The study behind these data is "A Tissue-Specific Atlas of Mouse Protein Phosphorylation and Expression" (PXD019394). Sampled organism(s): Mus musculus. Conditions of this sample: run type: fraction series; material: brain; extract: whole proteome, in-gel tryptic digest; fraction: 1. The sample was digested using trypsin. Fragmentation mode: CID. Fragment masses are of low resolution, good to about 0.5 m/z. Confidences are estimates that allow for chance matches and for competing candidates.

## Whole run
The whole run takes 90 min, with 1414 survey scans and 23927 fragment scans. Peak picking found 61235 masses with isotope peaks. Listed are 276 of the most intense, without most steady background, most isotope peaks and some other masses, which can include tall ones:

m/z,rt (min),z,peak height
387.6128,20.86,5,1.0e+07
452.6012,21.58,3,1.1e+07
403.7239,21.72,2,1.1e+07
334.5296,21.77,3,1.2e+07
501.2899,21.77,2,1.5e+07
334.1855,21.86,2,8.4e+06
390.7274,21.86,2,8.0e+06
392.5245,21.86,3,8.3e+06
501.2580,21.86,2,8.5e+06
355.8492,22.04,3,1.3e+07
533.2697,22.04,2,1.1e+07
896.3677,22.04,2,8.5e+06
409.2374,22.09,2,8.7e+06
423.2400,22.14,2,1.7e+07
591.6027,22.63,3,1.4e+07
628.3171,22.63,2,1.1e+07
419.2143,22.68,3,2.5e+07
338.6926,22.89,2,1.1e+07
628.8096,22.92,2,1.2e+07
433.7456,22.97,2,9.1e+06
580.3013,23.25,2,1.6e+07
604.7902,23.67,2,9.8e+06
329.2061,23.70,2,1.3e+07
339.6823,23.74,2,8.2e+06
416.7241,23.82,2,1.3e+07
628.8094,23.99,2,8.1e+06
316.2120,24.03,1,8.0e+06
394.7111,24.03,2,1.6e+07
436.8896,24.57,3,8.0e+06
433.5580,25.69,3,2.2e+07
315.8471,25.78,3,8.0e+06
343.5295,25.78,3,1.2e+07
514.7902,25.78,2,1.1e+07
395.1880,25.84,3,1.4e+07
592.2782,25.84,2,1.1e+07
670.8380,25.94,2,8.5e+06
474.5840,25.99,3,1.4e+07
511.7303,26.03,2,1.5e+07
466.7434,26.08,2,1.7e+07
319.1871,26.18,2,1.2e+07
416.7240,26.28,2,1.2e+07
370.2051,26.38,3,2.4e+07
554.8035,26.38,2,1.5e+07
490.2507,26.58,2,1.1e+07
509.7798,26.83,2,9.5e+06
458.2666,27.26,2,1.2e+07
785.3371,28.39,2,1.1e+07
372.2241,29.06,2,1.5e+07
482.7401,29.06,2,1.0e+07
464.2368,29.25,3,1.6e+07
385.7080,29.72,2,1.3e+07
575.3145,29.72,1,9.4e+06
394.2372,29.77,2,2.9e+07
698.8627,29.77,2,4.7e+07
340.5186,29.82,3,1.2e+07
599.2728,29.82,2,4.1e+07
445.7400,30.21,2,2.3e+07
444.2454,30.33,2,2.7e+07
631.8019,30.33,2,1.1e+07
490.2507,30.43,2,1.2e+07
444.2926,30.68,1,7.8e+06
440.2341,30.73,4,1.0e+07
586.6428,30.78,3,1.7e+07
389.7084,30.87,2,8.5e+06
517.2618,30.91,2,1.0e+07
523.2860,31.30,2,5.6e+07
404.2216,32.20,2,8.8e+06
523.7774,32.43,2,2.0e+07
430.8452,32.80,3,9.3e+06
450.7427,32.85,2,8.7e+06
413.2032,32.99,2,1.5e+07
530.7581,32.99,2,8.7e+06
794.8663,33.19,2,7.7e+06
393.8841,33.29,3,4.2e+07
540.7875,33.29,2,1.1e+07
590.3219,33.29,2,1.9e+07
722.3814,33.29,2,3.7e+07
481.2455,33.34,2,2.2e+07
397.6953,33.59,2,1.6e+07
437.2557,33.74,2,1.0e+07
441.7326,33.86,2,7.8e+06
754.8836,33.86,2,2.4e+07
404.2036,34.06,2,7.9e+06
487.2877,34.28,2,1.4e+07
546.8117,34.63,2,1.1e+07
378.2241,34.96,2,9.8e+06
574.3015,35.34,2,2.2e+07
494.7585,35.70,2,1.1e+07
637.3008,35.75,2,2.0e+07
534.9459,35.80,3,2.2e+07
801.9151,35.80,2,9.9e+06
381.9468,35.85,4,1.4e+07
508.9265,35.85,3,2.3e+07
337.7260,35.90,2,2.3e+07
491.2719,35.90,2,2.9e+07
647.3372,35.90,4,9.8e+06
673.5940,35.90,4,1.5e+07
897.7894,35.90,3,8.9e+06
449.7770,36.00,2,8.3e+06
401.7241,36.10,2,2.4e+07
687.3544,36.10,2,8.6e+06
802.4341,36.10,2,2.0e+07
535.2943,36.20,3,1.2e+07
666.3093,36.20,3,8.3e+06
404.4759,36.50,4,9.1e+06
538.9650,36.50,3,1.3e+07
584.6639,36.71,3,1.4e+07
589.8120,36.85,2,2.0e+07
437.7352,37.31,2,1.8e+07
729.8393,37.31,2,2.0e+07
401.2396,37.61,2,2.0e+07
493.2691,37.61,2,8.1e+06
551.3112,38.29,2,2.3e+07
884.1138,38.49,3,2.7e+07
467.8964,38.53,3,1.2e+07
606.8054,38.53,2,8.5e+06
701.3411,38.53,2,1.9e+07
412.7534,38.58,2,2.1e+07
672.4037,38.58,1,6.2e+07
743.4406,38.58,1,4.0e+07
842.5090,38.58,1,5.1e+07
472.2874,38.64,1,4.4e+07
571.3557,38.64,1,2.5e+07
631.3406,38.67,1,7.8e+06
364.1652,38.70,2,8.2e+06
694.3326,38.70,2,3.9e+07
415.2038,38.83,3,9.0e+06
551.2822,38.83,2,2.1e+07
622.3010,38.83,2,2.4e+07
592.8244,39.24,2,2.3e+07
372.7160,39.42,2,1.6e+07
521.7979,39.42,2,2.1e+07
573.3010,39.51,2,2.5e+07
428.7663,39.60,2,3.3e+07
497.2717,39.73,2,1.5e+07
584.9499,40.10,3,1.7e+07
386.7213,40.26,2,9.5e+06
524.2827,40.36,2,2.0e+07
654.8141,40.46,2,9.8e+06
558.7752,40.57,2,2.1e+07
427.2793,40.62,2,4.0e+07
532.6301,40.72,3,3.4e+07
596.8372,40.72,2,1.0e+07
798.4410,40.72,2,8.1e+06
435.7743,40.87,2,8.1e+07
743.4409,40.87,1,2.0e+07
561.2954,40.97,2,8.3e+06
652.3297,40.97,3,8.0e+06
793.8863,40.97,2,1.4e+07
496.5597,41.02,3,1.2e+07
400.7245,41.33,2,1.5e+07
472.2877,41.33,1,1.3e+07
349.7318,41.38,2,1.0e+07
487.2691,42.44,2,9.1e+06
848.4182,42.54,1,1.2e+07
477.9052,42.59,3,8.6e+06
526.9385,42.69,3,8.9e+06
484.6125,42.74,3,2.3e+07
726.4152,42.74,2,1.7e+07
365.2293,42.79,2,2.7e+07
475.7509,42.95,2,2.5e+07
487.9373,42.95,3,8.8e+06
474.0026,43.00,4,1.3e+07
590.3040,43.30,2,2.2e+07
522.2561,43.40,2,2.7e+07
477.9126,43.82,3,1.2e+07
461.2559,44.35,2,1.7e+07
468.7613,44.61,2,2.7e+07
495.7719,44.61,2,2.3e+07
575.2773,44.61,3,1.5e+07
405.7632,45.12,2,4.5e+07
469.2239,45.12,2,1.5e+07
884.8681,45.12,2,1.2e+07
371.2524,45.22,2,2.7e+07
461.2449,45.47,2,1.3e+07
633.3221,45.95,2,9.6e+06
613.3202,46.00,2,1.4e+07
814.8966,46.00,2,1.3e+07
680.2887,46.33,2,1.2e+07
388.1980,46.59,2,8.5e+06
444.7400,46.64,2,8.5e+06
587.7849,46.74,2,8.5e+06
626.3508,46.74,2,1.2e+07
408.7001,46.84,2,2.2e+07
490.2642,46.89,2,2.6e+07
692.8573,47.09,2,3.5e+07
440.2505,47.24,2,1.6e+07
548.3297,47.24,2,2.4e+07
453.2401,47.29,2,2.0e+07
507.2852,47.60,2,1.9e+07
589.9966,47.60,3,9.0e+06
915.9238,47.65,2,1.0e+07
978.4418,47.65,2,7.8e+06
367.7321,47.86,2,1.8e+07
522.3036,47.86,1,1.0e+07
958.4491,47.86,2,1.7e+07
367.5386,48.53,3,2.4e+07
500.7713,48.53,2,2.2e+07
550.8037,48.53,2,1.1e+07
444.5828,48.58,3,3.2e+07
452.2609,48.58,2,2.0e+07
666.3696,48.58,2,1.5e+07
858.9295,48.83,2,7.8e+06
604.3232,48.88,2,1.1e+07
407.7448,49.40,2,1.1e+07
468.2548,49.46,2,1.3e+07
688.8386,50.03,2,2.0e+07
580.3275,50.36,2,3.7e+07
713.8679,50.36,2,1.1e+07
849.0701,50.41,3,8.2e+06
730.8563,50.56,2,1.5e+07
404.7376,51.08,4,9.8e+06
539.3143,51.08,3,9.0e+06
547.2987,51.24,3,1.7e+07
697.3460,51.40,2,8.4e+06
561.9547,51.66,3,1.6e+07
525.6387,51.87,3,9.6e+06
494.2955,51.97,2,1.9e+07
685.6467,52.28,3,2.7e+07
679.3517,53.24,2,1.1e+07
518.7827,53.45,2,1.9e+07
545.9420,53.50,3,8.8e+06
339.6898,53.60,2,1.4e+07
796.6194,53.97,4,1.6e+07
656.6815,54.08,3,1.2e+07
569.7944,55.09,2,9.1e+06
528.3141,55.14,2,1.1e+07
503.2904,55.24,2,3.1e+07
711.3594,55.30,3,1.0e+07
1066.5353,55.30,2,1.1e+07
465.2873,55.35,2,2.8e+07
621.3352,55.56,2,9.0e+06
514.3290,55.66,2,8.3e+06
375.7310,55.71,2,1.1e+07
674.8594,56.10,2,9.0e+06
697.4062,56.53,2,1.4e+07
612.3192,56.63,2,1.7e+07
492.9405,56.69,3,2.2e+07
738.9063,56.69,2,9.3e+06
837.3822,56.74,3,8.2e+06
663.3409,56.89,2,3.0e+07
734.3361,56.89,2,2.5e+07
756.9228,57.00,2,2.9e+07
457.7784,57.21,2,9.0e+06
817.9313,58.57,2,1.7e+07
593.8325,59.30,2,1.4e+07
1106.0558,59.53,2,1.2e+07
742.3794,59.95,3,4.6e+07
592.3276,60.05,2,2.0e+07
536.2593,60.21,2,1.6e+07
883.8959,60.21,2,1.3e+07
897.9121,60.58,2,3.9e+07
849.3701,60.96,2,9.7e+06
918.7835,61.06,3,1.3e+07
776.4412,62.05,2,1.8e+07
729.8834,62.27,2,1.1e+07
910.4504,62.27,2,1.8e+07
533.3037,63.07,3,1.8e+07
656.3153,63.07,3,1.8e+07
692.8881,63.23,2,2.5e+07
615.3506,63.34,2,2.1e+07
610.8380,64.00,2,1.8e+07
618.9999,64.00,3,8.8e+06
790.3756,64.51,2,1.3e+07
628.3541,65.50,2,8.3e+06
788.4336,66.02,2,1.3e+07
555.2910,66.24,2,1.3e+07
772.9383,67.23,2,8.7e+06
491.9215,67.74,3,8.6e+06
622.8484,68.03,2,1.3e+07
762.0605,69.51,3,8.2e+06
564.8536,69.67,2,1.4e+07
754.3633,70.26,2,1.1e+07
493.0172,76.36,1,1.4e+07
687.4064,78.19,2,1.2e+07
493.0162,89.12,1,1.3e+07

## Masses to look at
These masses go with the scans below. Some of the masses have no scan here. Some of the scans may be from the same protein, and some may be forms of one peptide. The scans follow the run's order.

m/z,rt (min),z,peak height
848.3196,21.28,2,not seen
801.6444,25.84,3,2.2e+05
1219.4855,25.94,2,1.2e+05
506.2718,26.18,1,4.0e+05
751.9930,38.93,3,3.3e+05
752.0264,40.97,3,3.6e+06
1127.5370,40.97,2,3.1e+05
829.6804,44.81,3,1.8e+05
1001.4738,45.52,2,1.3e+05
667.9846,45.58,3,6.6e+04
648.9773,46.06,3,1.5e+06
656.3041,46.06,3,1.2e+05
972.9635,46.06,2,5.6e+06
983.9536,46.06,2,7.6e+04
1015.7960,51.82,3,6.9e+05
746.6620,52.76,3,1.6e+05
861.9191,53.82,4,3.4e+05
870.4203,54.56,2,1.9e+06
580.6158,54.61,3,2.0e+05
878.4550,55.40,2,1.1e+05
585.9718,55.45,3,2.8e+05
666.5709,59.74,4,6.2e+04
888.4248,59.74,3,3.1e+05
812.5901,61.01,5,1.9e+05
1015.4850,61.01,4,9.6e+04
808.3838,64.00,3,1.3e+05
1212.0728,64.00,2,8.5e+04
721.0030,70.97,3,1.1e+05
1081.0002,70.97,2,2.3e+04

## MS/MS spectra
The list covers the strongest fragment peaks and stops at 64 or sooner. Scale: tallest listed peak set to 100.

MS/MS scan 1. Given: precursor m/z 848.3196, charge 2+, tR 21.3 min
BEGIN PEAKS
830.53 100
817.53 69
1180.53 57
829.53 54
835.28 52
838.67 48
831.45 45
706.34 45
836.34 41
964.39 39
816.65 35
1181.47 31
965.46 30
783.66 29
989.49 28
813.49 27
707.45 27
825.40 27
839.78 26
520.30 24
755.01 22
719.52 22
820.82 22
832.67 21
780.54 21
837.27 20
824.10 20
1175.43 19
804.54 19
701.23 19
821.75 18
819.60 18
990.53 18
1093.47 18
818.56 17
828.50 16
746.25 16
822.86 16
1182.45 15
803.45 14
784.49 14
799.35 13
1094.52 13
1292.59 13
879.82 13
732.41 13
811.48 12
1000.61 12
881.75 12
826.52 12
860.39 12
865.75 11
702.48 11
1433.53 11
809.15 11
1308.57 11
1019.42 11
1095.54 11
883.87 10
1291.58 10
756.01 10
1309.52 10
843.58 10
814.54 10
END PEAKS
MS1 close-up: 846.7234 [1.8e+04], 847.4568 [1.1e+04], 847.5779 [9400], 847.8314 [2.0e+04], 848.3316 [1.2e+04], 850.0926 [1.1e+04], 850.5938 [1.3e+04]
Fragment assignments:
520.30	y4
706.34	y6 +GE
835.28	y7 +E
964.39	y8 +E
1093.47	y9 +E
1180.53	y10 +S
1308.57	y11 +Q
719.52	y12 2+ +E
755.01	y13 2+ +A
819.60	y14 2+ +E
860.39	b8
989.49	b9 +E
1175.43	b11 +GE
1433.53	b13 +EE
1291.58	y11-NH3
838.67	prec-H2O 2+
707.45	y6 isotope
965.46	y8 isotope
990.53	b9 isotope
1094.52	y9 isotope
1181.47	y10 isotope
1309.52	y11 isotope
Sequence: GEAEQSEEEGEEEDK via the M+1 peak [70%]; else GEAEQ(deam)SEEEGEEEDK [20%]
The extra dalton could be deamidation or an isotope peak.

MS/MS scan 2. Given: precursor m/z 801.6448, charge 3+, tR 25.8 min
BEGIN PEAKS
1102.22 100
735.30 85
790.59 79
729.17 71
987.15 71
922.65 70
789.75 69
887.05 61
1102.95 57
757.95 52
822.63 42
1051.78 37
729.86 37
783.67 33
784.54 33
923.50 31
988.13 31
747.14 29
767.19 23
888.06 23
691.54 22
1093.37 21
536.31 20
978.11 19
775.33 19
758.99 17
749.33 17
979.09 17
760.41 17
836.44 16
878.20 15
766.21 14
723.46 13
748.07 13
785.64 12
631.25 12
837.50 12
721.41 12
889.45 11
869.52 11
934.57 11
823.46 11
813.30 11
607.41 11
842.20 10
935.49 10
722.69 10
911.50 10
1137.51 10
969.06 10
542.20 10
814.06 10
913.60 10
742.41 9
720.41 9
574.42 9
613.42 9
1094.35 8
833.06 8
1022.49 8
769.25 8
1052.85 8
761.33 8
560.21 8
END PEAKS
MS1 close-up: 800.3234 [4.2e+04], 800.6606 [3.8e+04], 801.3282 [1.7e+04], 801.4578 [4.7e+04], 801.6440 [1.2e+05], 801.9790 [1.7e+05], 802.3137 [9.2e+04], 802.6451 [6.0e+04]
Fragment assignments:
536.31	y6
607.41	y7 +A
721.41	y8 +N
836.44	y9 +D
1022.49	y11 +GE
747.14	y15 2+
822.63	y16 2+ +E(na)
887.05	y17 2+ +E
922.65	y18 2+ +A
987.15	y19 2+ +E
1051.78	y20 2+ +E
1102.22	y21 2+ +T
560.21	b5
631.25	b6 +A
760.41	b7 +E
691.54	b12 2+
934.57	b17 2+
542.20	b5-H2O
978.11	b18 2+ or y19-H2O 2+
1137.51	y12 or b10
761.33	b7 isotope
Sequence: AETEEAEEPEEDGEDNASGSASK plus a sodium ion in place of a proton (+21.982 Da), site not determined [90%]

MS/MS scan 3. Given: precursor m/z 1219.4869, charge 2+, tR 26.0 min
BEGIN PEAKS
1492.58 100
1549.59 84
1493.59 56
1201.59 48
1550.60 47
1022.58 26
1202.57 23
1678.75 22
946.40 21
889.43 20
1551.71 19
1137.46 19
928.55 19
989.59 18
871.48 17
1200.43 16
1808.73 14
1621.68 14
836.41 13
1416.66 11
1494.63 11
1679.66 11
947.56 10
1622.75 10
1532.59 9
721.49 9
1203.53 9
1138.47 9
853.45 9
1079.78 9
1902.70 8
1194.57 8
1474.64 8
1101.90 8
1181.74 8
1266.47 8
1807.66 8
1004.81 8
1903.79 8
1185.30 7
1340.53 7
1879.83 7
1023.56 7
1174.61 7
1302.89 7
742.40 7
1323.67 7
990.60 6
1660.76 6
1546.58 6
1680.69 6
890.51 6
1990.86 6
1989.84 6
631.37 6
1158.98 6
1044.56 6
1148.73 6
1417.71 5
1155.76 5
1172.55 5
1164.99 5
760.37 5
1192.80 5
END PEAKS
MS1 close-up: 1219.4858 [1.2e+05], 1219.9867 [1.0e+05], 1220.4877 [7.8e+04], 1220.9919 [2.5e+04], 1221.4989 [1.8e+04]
Fragment assignments:
721.49	y8
836.41	y9 +D
1022.58	y11 +GE
1137.46	y12 +D
1266.47	y13 +E
1492.58	y15 +PE
1678.75	y16 +E(cam)
1807.66	y17 +E
631.37	b6
760.37	b7 +E
946.40	b8 +E(cam)
1172.55	b10 +PE
1416.66	b12 +ED
1902.70	b17
1474.64	y15-H2O
1660.76	y16-H2O
742.40	b7-H2O
947.56	b8 isotope
1023.56	y11 isotope
1138.47	y12 isotope
1417.71	b12 isotope
1493.59	y15 isotope
1679.66	y16 isotope
1903.79	b17 isotope
Sequence: AETEEAEE(cam)PEEDGEDNASGSASK [35%]; else AETEEAEEPE(cam)EDGEDNASGSASK [30%]; else AETEEAEEPEE(cam)DGEDNASGSASK [5%]
Same sequence; the site is what is uncertain.

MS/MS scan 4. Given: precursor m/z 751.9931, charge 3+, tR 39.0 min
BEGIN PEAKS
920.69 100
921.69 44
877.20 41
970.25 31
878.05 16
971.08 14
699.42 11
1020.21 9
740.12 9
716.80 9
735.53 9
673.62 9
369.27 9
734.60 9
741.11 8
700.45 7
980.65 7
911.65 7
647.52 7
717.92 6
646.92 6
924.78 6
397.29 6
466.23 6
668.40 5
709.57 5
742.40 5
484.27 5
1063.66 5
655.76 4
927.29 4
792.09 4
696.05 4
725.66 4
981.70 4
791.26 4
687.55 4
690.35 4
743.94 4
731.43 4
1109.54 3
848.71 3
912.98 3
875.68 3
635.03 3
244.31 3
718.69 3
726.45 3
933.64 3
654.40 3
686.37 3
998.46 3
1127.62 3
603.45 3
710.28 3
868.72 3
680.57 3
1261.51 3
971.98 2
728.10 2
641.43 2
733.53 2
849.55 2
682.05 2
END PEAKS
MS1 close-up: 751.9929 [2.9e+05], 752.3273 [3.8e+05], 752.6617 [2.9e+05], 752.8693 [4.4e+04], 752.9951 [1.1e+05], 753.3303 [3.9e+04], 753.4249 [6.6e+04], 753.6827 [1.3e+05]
Fragment assignments:
603.45	y5
1109.54	y9
733.53	y12 2+ +RAE
877.20	y15 2+ +GDD
920.69	y16 2+ +S
970.25	y17 2+ +V
397.29	b4-H2O
484.27	b5-H2O
998.46	b10-H2O
Sequence: ESVVSGDDRAEEDM(ox)DDVLEK [99%]

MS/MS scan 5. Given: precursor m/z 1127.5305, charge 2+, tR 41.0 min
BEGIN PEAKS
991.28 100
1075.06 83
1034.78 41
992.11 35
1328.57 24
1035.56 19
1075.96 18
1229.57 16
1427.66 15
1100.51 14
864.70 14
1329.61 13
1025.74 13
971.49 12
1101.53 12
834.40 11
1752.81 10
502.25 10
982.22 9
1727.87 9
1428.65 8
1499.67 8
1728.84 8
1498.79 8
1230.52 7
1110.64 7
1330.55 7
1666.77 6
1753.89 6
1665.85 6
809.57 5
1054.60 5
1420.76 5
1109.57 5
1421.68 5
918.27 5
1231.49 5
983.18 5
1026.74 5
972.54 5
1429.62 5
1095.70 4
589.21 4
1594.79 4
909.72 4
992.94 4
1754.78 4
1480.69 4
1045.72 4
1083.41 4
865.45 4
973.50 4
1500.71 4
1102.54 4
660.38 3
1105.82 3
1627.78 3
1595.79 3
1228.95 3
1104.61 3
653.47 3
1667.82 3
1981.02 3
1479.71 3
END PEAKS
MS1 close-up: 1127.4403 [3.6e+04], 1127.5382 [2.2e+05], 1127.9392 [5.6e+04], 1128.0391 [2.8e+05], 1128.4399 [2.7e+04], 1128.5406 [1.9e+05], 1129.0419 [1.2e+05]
Fragment assignments:
502.25	y4
589.21	y5 +S
660.38	y6 +A
834.40	y7 +C(pam)
971.49	y8 +H
1100.51	y9 +E
1229.57	y10 +E
1328.57	y11 +V
1427.66	y12 +V
1498.79	y13 +A
1727.87	y15 +TQ
864.70	y15 2+
1981.02	y18 +PGV
991.28	y18 2+
1034.78	y19 2+ +S
1420.76	b14
1594.79	b15 +C(pam)
1665.85	b16 +A
1752.81	b17 +S
1083.41	y9-NH3
1480.69	y13-H2O
982.22	y18-H2O 2+
1075.06	y20-H2O 2+
809.57	b9-H2O
1025.74	b11 or y19-H2O 2+
972.54	y8 isotope
1101.53	y9 isotope
1230.52	y10 isotope
1329.61	y11 isotope
1421.68	b14 isotope
1428.65	y12 isotope
1499.67	y13 isotope
1595.79	b15 isotope
1666.77	b16 isotope
1728.84	y15 isotope
1753.89	b17 isotope
Sequence: SVSPGVTQAVVEEHC(pam)ASPEEK [90%]

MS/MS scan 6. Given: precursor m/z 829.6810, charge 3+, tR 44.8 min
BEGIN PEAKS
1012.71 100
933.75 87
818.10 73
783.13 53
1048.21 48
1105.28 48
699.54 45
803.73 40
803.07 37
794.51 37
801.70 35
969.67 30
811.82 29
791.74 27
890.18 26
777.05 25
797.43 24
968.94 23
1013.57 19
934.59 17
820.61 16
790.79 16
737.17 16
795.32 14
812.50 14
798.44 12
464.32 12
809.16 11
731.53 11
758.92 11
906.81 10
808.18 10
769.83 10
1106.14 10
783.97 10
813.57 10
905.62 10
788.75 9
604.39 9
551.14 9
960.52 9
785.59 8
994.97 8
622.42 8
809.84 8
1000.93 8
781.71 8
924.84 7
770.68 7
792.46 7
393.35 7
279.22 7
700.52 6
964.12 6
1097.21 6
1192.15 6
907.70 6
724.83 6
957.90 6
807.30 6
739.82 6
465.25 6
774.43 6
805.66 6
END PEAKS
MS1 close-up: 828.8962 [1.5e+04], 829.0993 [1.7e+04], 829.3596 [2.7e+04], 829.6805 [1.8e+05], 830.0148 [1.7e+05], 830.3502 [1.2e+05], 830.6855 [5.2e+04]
Fragment assignments:
699.54	y12 2+
783.13	y13 2+ +S(ph)
890.18	y15 2+ +TI
933.75	y16 2+ +S
968.94	y17 2+ +A
1012.71	y18 2+ +S
1048.21	y19 2+ +A
1105.28	y20 2+ +N
737.17	y20 3+
279.22	b2 +DY
393.35	b3 +N
464.32	b4 +A
551.14	b5 +S
622.42	b6 +A
803.73	b15 2+
792.46	b8-H2O
794.51	b15-H2O 2+
797.43	prec-H3PO4 3+
Sequence: DYNASASTIS(ph)PPSSM(ox)EEDKFSK [85%]

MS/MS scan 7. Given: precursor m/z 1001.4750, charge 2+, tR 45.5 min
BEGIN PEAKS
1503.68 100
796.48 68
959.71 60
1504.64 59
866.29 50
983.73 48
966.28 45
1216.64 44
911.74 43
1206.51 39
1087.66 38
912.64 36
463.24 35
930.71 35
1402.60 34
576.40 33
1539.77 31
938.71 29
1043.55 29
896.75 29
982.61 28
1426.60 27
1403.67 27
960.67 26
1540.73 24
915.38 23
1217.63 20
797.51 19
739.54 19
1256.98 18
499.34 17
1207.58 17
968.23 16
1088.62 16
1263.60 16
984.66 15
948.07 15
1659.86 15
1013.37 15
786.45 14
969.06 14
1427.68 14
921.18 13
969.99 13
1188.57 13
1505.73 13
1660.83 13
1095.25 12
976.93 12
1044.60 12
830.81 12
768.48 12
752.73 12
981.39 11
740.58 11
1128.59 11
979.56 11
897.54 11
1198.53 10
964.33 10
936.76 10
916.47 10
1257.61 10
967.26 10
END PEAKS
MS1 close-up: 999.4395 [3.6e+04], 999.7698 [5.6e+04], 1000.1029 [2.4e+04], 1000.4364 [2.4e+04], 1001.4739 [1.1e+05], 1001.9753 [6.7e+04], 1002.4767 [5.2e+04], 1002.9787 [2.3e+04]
Fragment assignments:
463.24	y5
576.40	y6 +L
739.54	y7 +Y
796.48	y8 +G
959.71	y9 +Y
1087.66	y10 +Q
1216.64	y11 +E
1402.60	y12 +E(cam)
1503.68	y13 +T
752.73	y13 2+
1659.86	y15 +GV
866.29	y16 2+ +A
930.71	y17 2+ +E
966.28	y18 2+ +A
499.34	b6
786.45	b8 +TE(cam)
915.38	b9 +E
1043.55	b10 +Q
1206.51	b11 +Y
1263.60	b12 +G
1426.60	b13 +Y
1539.77	b14 +L
1198.53	y11-H2O
768.48	b8-H2O
1188.57	b11-H2O
740.58	y7 isotope
797.51	y8 isotope
916.47	b9 isotope
960.67	y9 isotope
1044.60	b10 isotope
1088.62	y10 isotope
1207.58	b11 isotope
1217.63	y11 isotope
1403.67	y12 isotope
1427.68	b13 isotope
1504.64	y13 isotope
1540.73	b14 isotope
1660.83	y15 isotope
Sequence: AAEAGVTE(cam)EQYGYLGTSAK [90%]

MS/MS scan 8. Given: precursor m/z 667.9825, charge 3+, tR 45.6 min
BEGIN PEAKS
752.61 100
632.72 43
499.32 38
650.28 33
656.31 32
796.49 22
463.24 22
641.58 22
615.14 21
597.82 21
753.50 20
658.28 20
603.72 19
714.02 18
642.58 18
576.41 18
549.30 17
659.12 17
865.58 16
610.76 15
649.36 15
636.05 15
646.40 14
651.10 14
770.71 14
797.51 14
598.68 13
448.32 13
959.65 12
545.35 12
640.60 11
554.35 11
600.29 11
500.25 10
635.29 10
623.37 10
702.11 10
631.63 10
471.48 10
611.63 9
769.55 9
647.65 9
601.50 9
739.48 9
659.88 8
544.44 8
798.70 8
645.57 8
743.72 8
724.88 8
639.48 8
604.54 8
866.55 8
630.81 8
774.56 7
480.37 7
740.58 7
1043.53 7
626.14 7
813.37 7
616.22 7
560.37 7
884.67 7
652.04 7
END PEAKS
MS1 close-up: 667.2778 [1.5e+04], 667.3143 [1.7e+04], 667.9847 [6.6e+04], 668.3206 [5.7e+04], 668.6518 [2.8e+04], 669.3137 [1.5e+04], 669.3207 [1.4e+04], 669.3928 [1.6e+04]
Fragment assignments:
463.24	y5
576.41	y6 +L
739.48	y7 +Y
796.49	y8 +G
959.65	y9 +Y
480.37	y9 2+
544.44	y10 2+ +Q
702.11	y12 2+ +E(cam)E
752.61	y13 2+ +T
499.32	b6
600.29	b7 +T
1043.53	b10 +E(cam)EQ
603.72	b11 2+ +Y
632.72	b12 2+ +G
714.02	b13 2+ +Y
770.71	b14 2+ +L
500.25	b6 isotope
797.51	y8 isotope
Sequence: AAEAGVTE(cam)EQYGYLGTSAK [40%]; else AAEAGVTEE(cam)QYGYLGTSAK [30%]
Same sequence; the site is what is uncertain.

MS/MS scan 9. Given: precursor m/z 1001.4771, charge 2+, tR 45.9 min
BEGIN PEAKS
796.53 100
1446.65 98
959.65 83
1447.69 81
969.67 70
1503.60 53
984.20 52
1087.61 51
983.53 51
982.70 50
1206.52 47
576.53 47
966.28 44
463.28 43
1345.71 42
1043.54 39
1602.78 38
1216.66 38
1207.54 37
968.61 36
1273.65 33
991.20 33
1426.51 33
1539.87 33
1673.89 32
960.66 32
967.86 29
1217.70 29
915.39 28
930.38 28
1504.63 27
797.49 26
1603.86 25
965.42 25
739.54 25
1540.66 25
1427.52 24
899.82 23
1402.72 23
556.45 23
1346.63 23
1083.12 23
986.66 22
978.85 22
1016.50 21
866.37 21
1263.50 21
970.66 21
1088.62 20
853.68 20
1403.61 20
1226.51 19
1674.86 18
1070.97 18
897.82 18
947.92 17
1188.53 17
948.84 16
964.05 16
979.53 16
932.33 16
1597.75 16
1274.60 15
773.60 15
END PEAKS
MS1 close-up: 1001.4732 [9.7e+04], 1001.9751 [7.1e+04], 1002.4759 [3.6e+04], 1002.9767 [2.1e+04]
Fragment assignments: none
Sequence: no confident match

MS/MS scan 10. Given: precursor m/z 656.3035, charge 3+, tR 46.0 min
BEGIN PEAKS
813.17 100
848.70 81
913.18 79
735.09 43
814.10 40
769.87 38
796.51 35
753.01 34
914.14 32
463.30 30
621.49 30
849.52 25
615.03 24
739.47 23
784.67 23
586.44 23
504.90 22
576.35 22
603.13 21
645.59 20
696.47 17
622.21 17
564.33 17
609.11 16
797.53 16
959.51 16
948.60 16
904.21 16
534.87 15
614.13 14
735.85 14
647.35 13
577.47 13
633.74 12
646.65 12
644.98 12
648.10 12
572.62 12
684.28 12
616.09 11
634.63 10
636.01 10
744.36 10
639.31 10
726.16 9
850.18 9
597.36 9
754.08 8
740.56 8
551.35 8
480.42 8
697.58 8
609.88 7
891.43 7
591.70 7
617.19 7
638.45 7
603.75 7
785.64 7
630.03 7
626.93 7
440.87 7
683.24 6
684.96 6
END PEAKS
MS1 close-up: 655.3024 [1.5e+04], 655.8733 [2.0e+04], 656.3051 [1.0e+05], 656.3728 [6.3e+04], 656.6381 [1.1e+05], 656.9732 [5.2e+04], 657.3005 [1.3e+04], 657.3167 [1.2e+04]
Compared with scan 7, this peptide measures about 35.05 Da lighter. The peaks in common include scan 7's y5, y6, y7, y8 and y9. Shifted by that mass, divided by the ion's charge: that scan's y13 2+ to 735.09, y16 2+ to 848.70, y17 2+ to 913.18, y18 2+ to 948.60.
Fragment assignments:
463.30	y5
576.35	y6 +L
739.47	y7 +Y
796.51	y8 +G
959.51	y9 +Y
480.42	y9 2+
609.11	y11 2+ +EQ
684.28	y12 2+ +E(na)
735.09	y13 2+ +T
784.67	y14 2+ +V
813.17	y15 2+ +G
848.70	y16 2+ +A
913.18	y17 2+ +E
948.60	y18 2+ +A
440.87	b9 2+
504.90	b10 2+ +Q
586.44	b11 2+ +Y
615.03	b12 2+ +G
696.47	b13 2+ +Y
753.01	b14 2+ +L
740.56	y7 isotope
797.53	y8 isotope
Sequence: AAEAGVTEEQYGYLGTSAK, carrying a sodium ion in place of a proton (+21.982 Da) at an undetermined site [90%]

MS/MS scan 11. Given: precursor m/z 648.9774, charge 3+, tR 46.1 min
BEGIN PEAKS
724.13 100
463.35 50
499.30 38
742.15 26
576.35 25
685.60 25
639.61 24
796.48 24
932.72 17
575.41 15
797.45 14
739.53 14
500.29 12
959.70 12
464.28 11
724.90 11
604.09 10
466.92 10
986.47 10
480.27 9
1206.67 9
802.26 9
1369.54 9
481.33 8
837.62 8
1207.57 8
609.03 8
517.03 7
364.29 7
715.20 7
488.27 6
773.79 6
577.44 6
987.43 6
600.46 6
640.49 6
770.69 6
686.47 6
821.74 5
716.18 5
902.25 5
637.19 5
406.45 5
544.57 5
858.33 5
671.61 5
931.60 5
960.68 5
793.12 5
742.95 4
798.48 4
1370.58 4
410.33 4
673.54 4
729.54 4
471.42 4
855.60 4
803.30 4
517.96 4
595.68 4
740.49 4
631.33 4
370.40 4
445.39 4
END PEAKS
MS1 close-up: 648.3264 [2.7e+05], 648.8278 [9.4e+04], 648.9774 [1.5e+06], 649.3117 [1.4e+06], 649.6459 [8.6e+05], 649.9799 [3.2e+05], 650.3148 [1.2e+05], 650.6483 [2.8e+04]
Against scan 7, the neutral mass is about 57.03 Da lighter. Recurring here: that scan's b6, y5, y6, y7 and y8. Shifted by that mass: that scan's b8 to 729.54, b9 to 858.33, b10 to 986.47, b12 to 1206.67, b13 to 1369.54.
Fragment assignments:
463.35	y5
576.35	y6 +L
739.53	y7 +Y
370.40	y7 2+
796.48	y8 +G
480.27	y9 2+ +Y
544.57	y10 2+ +Q
609.03	y11 2+ +E
673.54	y12 2+ +E
724.13	y13 2+ +T
802.26	y15 2+ +GV
837.62	y16 2+ +A
499.30	b6
729.54	b8 +TE
858.33	b9 +E
986.47	b10 +Q
575.41	b11 2+ +Y
1206.67	b12 +G
604.09	b12 2+
1369.54	b13 +Y
685.60	b13 2+
742.15	b14 2+ +L
445.39	y5-H2O
464.28	y5 isotope
500.29	b6 isotope
577.44	y6 isotope
740.49	y7 isotope
797.45	y8 isotope
987.43	b10 isotope
1207.57	b12 isotope
1370.58	b13 isotope
Sequence: AAEAGVTEEQYGYLGTSAK [99%]

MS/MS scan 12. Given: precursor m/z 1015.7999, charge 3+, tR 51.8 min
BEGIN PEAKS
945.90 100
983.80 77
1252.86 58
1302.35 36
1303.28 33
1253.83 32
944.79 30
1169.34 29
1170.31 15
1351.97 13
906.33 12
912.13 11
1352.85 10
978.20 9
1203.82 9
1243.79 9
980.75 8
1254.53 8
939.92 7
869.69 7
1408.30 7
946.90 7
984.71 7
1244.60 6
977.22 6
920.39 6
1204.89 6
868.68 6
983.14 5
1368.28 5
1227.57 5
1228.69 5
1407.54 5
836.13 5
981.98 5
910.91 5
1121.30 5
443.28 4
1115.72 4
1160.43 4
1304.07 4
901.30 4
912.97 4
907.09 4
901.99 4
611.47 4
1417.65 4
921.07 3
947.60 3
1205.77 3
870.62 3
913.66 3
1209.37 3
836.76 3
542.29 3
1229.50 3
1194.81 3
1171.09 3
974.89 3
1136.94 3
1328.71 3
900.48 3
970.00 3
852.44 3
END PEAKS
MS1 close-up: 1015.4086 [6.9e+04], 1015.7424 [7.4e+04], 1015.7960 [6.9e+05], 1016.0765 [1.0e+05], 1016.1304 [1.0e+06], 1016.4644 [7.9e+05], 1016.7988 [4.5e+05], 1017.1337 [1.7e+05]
Fragment assignments: none
Sequence: no reliable match

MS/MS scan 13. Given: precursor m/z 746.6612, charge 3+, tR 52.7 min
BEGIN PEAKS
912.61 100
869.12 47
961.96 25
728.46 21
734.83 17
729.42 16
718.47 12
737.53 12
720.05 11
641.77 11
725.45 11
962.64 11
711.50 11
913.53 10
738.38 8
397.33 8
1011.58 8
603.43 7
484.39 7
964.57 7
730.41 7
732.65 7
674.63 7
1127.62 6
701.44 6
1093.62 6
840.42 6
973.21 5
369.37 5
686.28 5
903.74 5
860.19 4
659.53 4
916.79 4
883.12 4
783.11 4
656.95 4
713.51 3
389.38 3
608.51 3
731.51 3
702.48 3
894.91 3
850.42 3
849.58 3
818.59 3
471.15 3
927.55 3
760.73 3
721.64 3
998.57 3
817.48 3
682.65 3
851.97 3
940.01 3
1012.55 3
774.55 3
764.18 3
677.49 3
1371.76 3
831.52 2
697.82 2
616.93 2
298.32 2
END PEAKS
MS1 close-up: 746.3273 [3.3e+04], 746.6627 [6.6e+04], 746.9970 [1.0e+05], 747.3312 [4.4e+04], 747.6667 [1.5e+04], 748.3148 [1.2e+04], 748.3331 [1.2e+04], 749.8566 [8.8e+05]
Relative to scan 4, the neutral mass is about 16.00 Da lighter. Recurring here: that scan's y5. Moved by the same mass, divided by the ion's charge: that scan's y9 to 1093.62, y12 2+ to 725.45, y15 2+ to 869.12, y16 2+ to 912.61, y17 2+ to 961.96.
Fragment assignments:
389.38	y3 +LEK
603.43	y5 +DV
718.47	y6 +D
849.58	y7 +M
964.57	y8 +D
1093.62	y9 +E
725.45	y12 2+ +RAE
783.11	y13 2+ +D
840.42	y14 2+ +D
869.12	y15 2+ +G
912.61	y16 2+ +S
961.96	y17 2+ +V
641.77	y17 3+
1011.58	y18 2+ +V
818.59	b15 2+
701.44	y6-NH3
298.32	b3-H2O
397.33	b4-H2O
927.55	b9-H2O
998.57	b10-H2O
1127.62	b11-H2O
702.48	y6-NH3 isotope
Sequence: ESVVSGDDRAEEDMDDVLEK [99%]

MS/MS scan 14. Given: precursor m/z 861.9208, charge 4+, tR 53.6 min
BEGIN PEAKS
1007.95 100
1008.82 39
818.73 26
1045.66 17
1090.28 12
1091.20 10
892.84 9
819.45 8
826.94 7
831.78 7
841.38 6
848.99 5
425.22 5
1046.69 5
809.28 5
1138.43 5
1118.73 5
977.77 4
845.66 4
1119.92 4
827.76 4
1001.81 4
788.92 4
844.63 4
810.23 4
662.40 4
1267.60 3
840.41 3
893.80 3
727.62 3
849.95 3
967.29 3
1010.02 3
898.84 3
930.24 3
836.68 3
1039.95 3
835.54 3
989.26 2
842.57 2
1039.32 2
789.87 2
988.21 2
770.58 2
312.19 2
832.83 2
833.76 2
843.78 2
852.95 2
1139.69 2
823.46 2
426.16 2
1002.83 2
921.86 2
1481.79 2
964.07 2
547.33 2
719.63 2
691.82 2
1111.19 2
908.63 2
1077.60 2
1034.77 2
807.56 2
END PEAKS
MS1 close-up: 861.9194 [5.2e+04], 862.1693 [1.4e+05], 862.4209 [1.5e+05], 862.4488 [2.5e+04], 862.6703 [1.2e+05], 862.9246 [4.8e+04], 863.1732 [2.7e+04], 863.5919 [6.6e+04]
Fragment assignments: none
Sequence: no reliable match

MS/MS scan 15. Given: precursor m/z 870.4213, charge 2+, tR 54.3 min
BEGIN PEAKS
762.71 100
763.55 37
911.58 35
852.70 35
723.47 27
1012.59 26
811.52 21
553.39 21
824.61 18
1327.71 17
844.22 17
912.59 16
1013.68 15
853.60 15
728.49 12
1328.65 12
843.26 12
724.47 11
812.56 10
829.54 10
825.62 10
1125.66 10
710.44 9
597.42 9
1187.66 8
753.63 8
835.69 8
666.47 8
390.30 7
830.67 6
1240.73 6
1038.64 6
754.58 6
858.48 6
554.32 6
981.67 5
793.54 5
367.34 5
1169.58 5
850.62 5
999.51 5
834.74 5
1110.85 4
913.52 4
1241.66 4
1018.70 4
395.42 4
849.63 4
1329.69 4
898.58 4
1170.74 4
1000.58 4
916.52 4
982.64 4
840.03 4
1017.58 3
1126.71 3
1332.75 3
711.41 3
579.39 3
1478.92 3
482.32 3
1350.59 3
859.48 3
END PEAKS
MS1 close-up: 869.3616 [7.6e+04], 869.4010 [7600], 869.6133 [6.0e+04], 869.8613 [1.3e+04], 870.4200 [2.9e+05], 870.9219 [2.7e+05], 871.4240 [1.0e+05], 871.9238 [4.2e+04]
Fragment assignments:
390.30	y3 +QDK
553.39	y4 +Y
666.47	y5 +L
723.47	y6 +G
824.61	y7 +T
911.58	y8 +S
1012.59	y9 +T
1125.66	y10 +L
1240.73	y11 +D
1327.71	y12 +S
762.71	y14 2+ +PV
728.49	b7
829.54	b8 +T
916.52	b9 +S
1017.58	b10 +T
1187.66	b12 +GL
1478.92	b14 +YQ
753.63	y14-H2O 2+
395.42	b4-H2O
482.32	b5-H2O
597.42	b6-H2O
710.44	b7-H2O
811.52	b8-H2O
898.58	b9-H2O
999.51	b10-H2O
1169.58	b12-H2O
1332.75	b13-H2O
554.32	y4 isotope
724.47	y6 isotope
812.56	b8-H2O isotope
825.62	y7 isotope
830.67	b8 isotope
912.59	y8 isotope
1013.68	y9 isotope
1126.71	y10 isotope
1170.74	b12-H2O isotope
1241.66	y11 isotope
1328.65	y12 isotope
Sequence: ESPVSDLTSTGLYQDK [99%]

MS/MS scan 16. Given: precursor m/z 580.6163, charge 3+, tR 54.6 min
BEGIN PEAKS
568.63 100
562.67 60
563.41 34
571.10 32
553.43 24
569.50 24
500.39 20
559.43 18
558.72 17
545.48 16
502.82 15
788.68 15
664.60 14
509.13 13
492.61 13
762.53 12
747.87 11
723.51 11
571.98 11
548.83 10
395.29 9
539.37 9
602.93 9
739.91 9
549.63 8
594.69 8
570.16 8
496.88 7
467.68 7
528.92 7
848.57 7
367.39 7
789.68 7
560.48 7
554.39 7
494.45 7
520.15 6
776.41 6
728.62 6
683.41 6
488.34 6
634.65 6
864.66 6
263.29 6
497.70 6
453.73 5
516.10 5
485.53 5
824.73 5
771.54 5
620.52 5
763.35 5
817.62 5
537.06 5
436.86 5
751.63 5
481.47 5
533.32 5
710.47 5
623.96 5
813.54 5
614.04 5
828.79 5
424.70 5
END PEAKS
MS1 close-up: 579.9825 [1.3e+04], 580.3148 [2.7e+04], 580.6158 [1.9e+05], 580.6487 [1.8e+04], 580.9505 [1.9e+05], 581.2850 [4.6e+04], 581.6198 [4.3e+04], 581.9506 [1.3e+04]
Same neutral mass as scan 15, at another charge and at about the same time. The peaks in common include scan 15's y4, y6 and y14 2+.
Fragment assignments:
553.43	y4
723.51	y6 +GL
563.41	y10 2+
664.60	y12 2+ +SD
762.53	y14 2+ +PV
500.39	b5
739.91	b14 2+
395.29	b4-H2O
710.47	b7-H2O
788.68	b15-H2O 2+
554.39	y4 isotope
Sequence: ESPVSDLTSTGLYQDK [99%]

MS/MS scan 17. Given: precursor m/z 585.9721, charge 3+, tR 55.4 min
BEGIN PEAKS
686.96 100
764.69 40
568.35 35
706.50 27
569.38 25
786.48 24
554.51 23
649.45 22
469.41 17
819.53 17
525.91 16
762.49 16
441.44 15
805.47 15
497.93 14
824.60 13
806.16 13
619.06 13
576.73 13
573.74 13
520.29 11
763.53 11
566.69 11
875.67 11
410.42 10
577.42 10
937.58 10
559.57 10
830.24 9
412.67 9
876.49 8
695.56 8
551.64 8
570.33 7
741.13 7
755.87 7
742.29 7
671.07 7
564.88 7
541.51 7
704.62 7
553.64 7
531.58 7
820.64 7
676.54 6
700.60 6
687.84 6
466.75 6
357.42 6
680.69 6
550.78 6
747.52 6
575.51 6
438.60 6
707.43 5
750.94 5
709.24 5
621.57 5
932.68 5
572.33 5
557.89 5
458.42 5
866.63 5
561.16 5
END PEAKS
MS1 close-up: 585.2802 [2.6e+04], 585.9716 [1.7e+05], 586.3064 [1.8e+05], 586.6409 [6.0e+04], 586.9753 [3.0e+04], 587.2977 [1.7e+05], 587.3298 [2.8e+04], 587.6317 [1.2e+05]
Fragment assignments:
520.29	y4
706.50	y5 +E(cam)
819.53	y6 +I
410.42	y6 2+
932.68	y7 +L
531.58	y8 2+ +E
700.60	y11 2+ +PQL
764.69	y12 2+ +K
357.42	b3 +DIK
695.56	b6 +PQL
824.60	b7 +E
937.58	b8 +L
469.41	b8 2+
525.91	b9 2+ +I
619.06	b10 2+ +E(cam)
676.54	b11 2+ +D
741.13	b12 2+ +E
805.47	b13 2+ +E
707.43	y5 isotope
820.64	y6 isotope
Sequence: DIKPQLELIE(cam)DEEK [40%]; else DIKPQLELIED(cam)EEK [20%]; else DIKPQLELIEDE(cam)EK [10%]; else DIKPQLELIEDEE(cam)K [5%]
Same sequence; the site is what is uncertain.

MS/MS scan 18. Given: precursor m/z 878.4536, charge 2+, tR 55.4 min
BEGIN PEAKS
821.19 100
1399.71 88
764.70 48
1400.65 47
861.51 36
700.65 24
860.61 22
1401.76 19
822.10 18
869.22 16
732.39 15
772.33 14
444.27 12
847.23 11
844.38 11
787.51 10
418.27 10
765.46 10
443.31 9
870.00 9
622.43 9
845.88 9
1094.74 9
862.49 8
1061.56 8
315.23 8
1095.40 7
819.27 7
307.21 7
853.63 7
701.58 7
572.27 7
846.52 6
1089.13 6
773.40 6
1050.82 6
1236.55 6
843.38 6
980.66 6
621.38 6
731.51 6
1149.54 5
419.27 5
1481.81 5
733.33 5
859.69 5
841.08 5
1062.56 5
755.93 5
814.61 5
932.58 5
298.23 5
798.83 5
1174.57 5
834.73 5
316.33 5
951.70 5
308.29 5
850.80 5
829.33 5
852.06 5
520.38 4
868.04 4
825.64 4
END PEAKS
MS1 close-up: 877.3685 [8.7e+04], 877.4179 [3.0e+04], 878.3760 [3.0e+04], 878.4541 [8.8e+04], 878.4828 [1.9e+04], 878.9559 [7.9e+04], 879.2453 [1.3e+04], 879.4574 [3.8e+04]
Fragment assignments:
520.38	y4
819.27	y6 +IE(cam)
932.58	y7 +L
1061.56	y8 +E
1174.57	y9 +L
1399.71	y11 +PQ
700.65	y11 2+
764.70	y12 2+ +K
821.19	y13 2+ +I
1050.82	b9
1236.55	b10 +E(cam)
869.22	prec-H2O 2+
1062.56	y8 isotope
1400.65	y11 isotope
Sequence: DIKPQLELIE(cam)DEEK [50%]; else DIKPQLELIEDEE(cam)K [10%]; else DIKPQLELIEDE(cam)EK [5%]
Same sequence; the site is what is uncertain.

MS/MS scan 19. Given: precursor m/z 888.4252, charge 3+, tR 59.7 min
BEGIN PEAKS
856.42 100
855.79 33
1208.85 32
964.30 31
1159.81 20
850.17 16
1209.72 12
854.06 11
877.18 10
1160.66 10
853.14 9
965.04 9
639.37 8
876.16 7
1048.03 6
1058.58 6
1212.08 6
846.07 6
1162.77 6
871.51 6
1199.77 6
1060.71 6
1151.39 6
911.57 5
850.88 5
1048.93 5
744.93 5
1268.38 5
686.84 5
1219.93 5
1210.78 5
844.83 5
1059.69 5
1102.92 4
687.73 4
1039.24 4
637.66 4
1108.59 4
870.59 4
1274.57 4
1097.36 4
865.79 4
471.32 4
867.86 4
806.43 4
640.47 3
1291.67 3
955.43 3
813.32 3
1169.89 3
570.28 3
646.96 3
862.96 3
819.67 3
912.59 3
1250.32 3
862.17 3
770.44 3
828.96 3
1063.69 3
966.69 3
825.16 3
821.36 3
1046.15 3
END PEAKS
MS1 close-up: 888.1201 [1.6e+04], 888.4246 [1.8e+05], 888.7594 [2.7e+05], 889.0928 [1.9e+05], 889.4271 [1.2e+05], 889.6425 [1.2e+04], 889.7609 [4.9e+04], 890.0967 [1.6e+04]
Fragment assignments:
911.57	y8
1058.58	y9 +F
964.30	y17 2+
1268.38	y23 2+
471.32	b5
570.28	b6 +V
1291.67	b12
877.18	b16 2+
1208.85	b22 2+
1162.77	y22-H3PO4 2+
639.37	b7-H3PO4
1159.81	b22-H3PO4 2+
855.79	prec-H3PO4 3+
640.47	b7-H3PO4 isotope
912.59	y8 isotope
1059.69	y9 isotope
Sequence: KLGGDVS(ph)PTQIDVSQFGSFKEDTK [95%]

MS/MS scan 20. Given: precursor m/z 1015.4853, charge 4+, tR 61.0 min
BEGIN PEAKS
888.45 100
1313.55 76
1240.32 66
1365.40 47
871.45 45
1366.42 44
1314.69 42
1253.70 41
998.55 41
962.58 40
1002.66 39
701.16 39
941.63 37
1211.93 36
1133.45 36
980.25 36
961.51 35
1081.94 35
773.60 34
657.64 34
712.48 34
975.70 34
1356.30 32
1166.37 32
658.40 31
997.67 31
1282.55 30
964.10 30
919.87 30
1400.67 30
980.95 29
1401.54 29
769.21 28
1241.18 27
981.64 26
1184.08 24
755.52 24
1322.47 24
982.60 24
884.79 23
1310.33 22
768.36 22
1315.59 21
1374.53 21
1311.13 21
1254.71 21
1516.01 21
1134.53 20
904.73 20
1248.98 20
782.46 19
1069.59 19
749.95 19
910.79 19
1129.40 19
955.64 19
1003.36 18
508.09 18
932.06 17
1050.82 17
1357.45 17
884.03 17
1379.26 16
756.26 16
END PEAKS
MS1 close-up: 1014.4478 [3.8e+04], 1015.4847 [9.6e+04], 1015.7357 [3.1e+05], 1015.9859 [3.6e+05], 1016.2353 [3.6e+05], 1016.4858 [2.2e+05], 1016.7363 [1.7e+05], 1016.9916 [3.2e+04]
Fragment assignments:
773.60	y7
508.09	y9 2+ +IQ
1129.40	y10 +D
1313.55	y12 +PS
657.64	y12 2+
1400.67	y13 +S
701.16	y13 2+
782.46	y14 2+ +Y
1081.94	y20 2+
1253.70	y23 2+ +TEN
1310.33	y24 2+ +I
1133.45	y32 3+
1248.98	b24 2+
1314.69	y12 isotope
1401.54	y13 isotope
Sequence: QSPDHPTLGASVLHITENGPTEVDYSPSDIQDSSLSHK [90%]

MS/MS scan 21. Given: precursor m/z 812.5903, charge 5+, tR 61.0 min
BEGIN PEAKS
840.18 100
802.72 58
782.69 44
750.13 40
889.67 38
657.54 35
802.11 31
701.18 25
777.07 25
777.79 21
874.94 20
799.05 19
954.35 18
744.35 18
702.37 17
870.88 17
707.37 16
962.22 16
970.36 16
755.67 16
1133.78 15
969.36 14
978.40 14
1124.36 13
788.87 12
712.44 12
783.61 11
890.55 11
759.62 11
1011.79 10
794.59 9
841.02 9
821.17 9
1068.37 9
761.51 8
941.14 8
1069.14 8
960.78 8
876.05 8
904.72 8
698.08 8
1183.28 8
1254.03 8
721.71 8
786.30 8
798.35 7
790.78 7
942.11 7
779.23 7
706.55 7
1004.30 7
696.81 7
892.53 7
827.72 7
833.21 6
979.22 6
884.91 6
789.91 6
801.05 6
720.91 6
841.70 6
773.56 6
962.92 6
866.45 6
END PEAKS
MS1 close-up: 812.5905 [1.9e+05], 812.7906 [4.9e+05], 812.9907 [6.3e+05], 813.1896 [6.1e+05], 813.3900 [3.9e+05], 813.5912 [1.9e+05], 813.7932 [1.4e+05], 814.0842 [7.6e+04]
Fragment assignments:
657.54	y12 2+
782.69	y14 2+ +YS
840.18	y15 2+ +D
889.67	y16 2+ +V
759.62	y21 3+
802.72	y22 3+ +E
720.91	b14 2+
892.53	b17 2+ +ITE
978.40	b19 2+ +NG
Sequence: QSPDHPTLGASVLHITENGPTEVDYSPSDIQDSSLSHK [90%]

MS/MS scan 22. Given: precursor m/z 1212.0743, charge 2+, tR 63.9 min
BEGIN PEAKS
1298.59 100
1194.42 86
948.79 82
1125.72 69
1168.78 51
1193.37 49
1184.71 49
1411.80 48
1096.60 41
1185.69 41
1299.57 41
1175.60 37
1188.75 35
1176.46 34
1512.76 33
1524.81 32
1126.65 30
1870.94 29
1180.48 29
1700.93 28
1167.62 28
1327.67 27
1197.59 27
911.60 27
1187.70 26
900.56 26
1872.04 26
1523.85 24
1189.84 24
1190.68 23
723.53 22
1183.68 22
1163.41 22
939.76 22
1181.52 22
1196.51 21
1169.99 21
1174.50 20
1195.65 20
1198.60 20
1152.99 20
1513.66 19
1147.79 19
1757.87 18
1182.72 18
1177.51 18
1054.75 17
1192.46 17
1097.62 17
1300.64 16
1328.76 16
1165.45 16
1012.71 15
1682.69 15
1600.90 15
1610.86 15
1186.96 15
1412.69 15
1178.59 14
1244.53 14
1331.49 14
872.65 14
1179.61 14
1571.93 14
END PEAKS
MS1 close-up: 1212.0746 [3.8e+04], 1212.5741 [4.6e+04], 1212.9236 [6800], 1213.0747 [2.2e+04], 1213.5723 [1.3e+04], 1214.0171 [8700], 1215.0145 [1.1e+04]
Against scan 15, this peptide measures about 683.31 Da heavier. Recurring here: scan 15's y6, y8, y9, y10 and y12. Moved by the same mass: scan 15's b7 to 1411.80 (b13 here), b8 to 1512.76 (b14 here), b10 to 1700.93 (b16 here), b12 to 1870.94 (b18 here).
Fragment assignments:
723.53	y6
911.60	y8 +ST
1012.71	y9 +T
1125.72	y10 +L
1327.67	y12 +SD
1523.85	y14 +PV
1610.86	y15 +S
948.79	y17 2+ +RE
1054.75	y19 2+ +PD
900.56	b8
1096.60	b10 +PV
1183.68	b11 +S
1298.59	b12 +D
1411.80	b13 +L
1512.76	b14 +T
1700.93	b16 +ST
1757.87	b17 +G
1870.94	b18 +L
1097.62	b10 isotope
1126.65	y10 isotope
1299.57	b12 isotope
1328.76	y12 isotope
1412.69	b13 isotope
1513.66	b14 isotope
1872.04	b18 isotope
Sequence: (pyro)-QGFPDRESPVSDLTSTGLYQDK [99%]

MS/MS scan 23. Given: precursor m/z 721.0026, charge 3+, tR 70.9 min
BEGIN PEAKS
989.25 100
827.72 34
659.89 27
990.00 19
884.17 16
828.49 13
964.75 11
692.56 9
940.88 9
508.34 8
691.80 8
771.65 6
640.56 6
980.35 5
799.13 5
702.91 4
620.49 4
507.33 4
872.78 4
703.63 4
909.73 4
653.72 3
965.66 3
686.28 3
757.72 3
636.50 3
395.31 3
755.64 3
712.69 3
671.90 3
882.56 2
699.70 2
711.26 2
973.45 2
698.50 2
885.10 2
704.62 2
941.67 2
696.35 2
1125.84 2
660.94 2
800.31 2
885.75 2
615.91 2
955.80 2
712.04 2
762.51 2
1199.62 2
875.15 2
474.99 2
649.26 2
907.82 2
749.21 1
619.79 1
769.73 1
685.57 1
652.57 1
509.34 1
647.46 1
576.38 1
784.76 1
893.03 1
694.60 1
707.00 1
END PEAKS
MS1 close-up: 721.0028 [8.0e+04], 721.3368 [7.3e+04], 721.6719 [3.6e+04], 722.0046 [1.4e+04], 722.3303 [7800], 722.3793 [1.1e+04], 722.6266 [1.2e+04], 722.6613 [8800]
Fragment assignments:
507.33	y5
620.49	y6 +L
882.56	y8 +DF
636.50	y11 2+ +PYE
755.64	y13 2+ +E(na)S
799.13	y14 2+ +S
827.72	y15 2+ +G
884.17	y16 2+ +L
940.88	y17 2+ +L
989.25	y18 2+ +P
395.31	b4
508.34	b5 +L
640.56	b12 2+
771.65	b14 2+ +DF
964.75	b18 2+
509.34	b5 isotope
Sequence: SPPLLGSESPYEDFLSADSK + a sodium ion in place of a proton (+21.982 Da) (site open) [90%]

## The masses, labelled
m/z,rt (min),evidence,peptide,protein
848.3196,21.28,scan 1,GEAEQSEEEGEEEDK via the M+1 peak (uncertain),Map1b
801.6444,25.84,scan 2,AETEEAEEPEEDGEDNASGSASK + a sodium ion in place of a proton (+21.982 Da) (site open),Map1b
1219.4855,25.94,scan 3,AETEEAEE(cam)PEEDGEDNASGSASK (only a guess),"Map1b, if the peptide is right"
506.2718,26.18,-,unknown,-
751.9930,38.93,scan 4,ESVVSGDDRAEEDM(ox)DDVLEK,Map1b
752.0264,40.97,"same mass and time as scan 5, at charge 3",SVSPGVTQAVVEEHC(pam)ASPEEK,Map1b
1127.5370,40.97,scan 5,SVSPGVTQAVVEEHC(pam)ASPEEK,Map1b
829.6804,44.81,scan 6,DYNASASTIS(ph)PPSSM(ox)EEDKFSK,Map1b
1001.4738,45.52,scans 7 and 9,AAEAGVTE(cam)EQYGYLGTSAK,Map1b
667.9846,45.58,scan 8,AAEAGVTE(cam)EQYGYLGTSAK (only a guess),"Map1b, if the peptide is right"
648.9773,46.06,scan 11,AAEAGVTEEQYGYLGTSAK,Map1b
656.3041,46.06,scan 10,"AAEAGVTEEQYGYLGTSAK and a sodium ion in place of a proton (+21.982 Da), position not fixed by the fragments",Map1b
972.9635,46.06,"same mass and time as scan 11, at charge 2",AAEAGVTEEQYGYLGTSAK,Map1b
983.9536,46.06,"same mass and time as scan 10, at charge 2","AAEAGVTEEQYGYLGTSAK and a sodium ion in place of a proton (+21.982 Da), position not fixed by the fragments",Map1b
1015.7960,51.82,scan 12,unknown,-
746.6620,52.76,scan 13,ESVVSGDDRAEEDMDDVLEK,Map1b
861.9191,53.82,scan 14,unknown,-
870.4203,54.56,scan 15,ESPVSDLTSTGLYQDK,Map1b
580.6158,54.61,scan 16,ESPVSDLTSTGLYQDK,Map1b
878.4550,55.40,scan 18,DIKPQLELIE(cam)DEEK (only a guess),"Map1b, if the peptide is right"
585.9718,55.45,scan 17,DIKPQLELIE(cam)DEEK (only a guess),"Map1b, if the peptide is right"
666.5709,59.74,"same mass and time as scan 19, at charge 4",KLGGDVS(ph)PTQIDVSQFGSFKEDTK,Map1b
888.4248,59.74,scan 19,KLGGDVS(ph)PTQIDVSQFGSFKEDTK,Map1b
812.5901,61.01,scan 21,QSPDHPTLGASVLHITENGPTEVDYSPSDIQDSSLSHK,Map1b
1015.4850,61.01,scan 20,QSPDHPTLGASVLHITENGPTEVDYSPSDIQDSSLSHK,Map1b
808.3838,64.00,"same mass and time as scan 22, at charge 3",(pyro)-QGFPDRESPVSDLTSTGLYQDK,Map1b
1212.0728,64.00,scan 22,(pyro)-QGFPDRESPVSDLTSTGLYQDK,Map1b
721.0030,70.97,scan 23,SPPLLGSESPYEDFLSADSK with a sodium ion in place of a proton (+21.982 Da); the site is not settled,Map1b
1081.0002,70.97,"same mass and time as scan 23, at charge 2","SPPLLGSESPYEDFLSADSK, carrying a sodium ion in place of a proton (+21.982 Da) at an undetermined site",Map1b

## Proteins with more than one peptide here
- Scans 1, 2, 4, 5, 6, 7, 10, 11, 13, 15, 16, 19, 20, 21, 22 and 23: 11 peptides of Microtubule-associated protein 1B (Map1b, P14873). These scans cover residues 943-965, 988-1022, 1049-1067, 1195-1216, 1291-1311, 1395-1414, 1431-1452, 1491-1514 and 1661-1698 of its 2464 residues. Scans 3, 8, 17 and 18 may belong here too.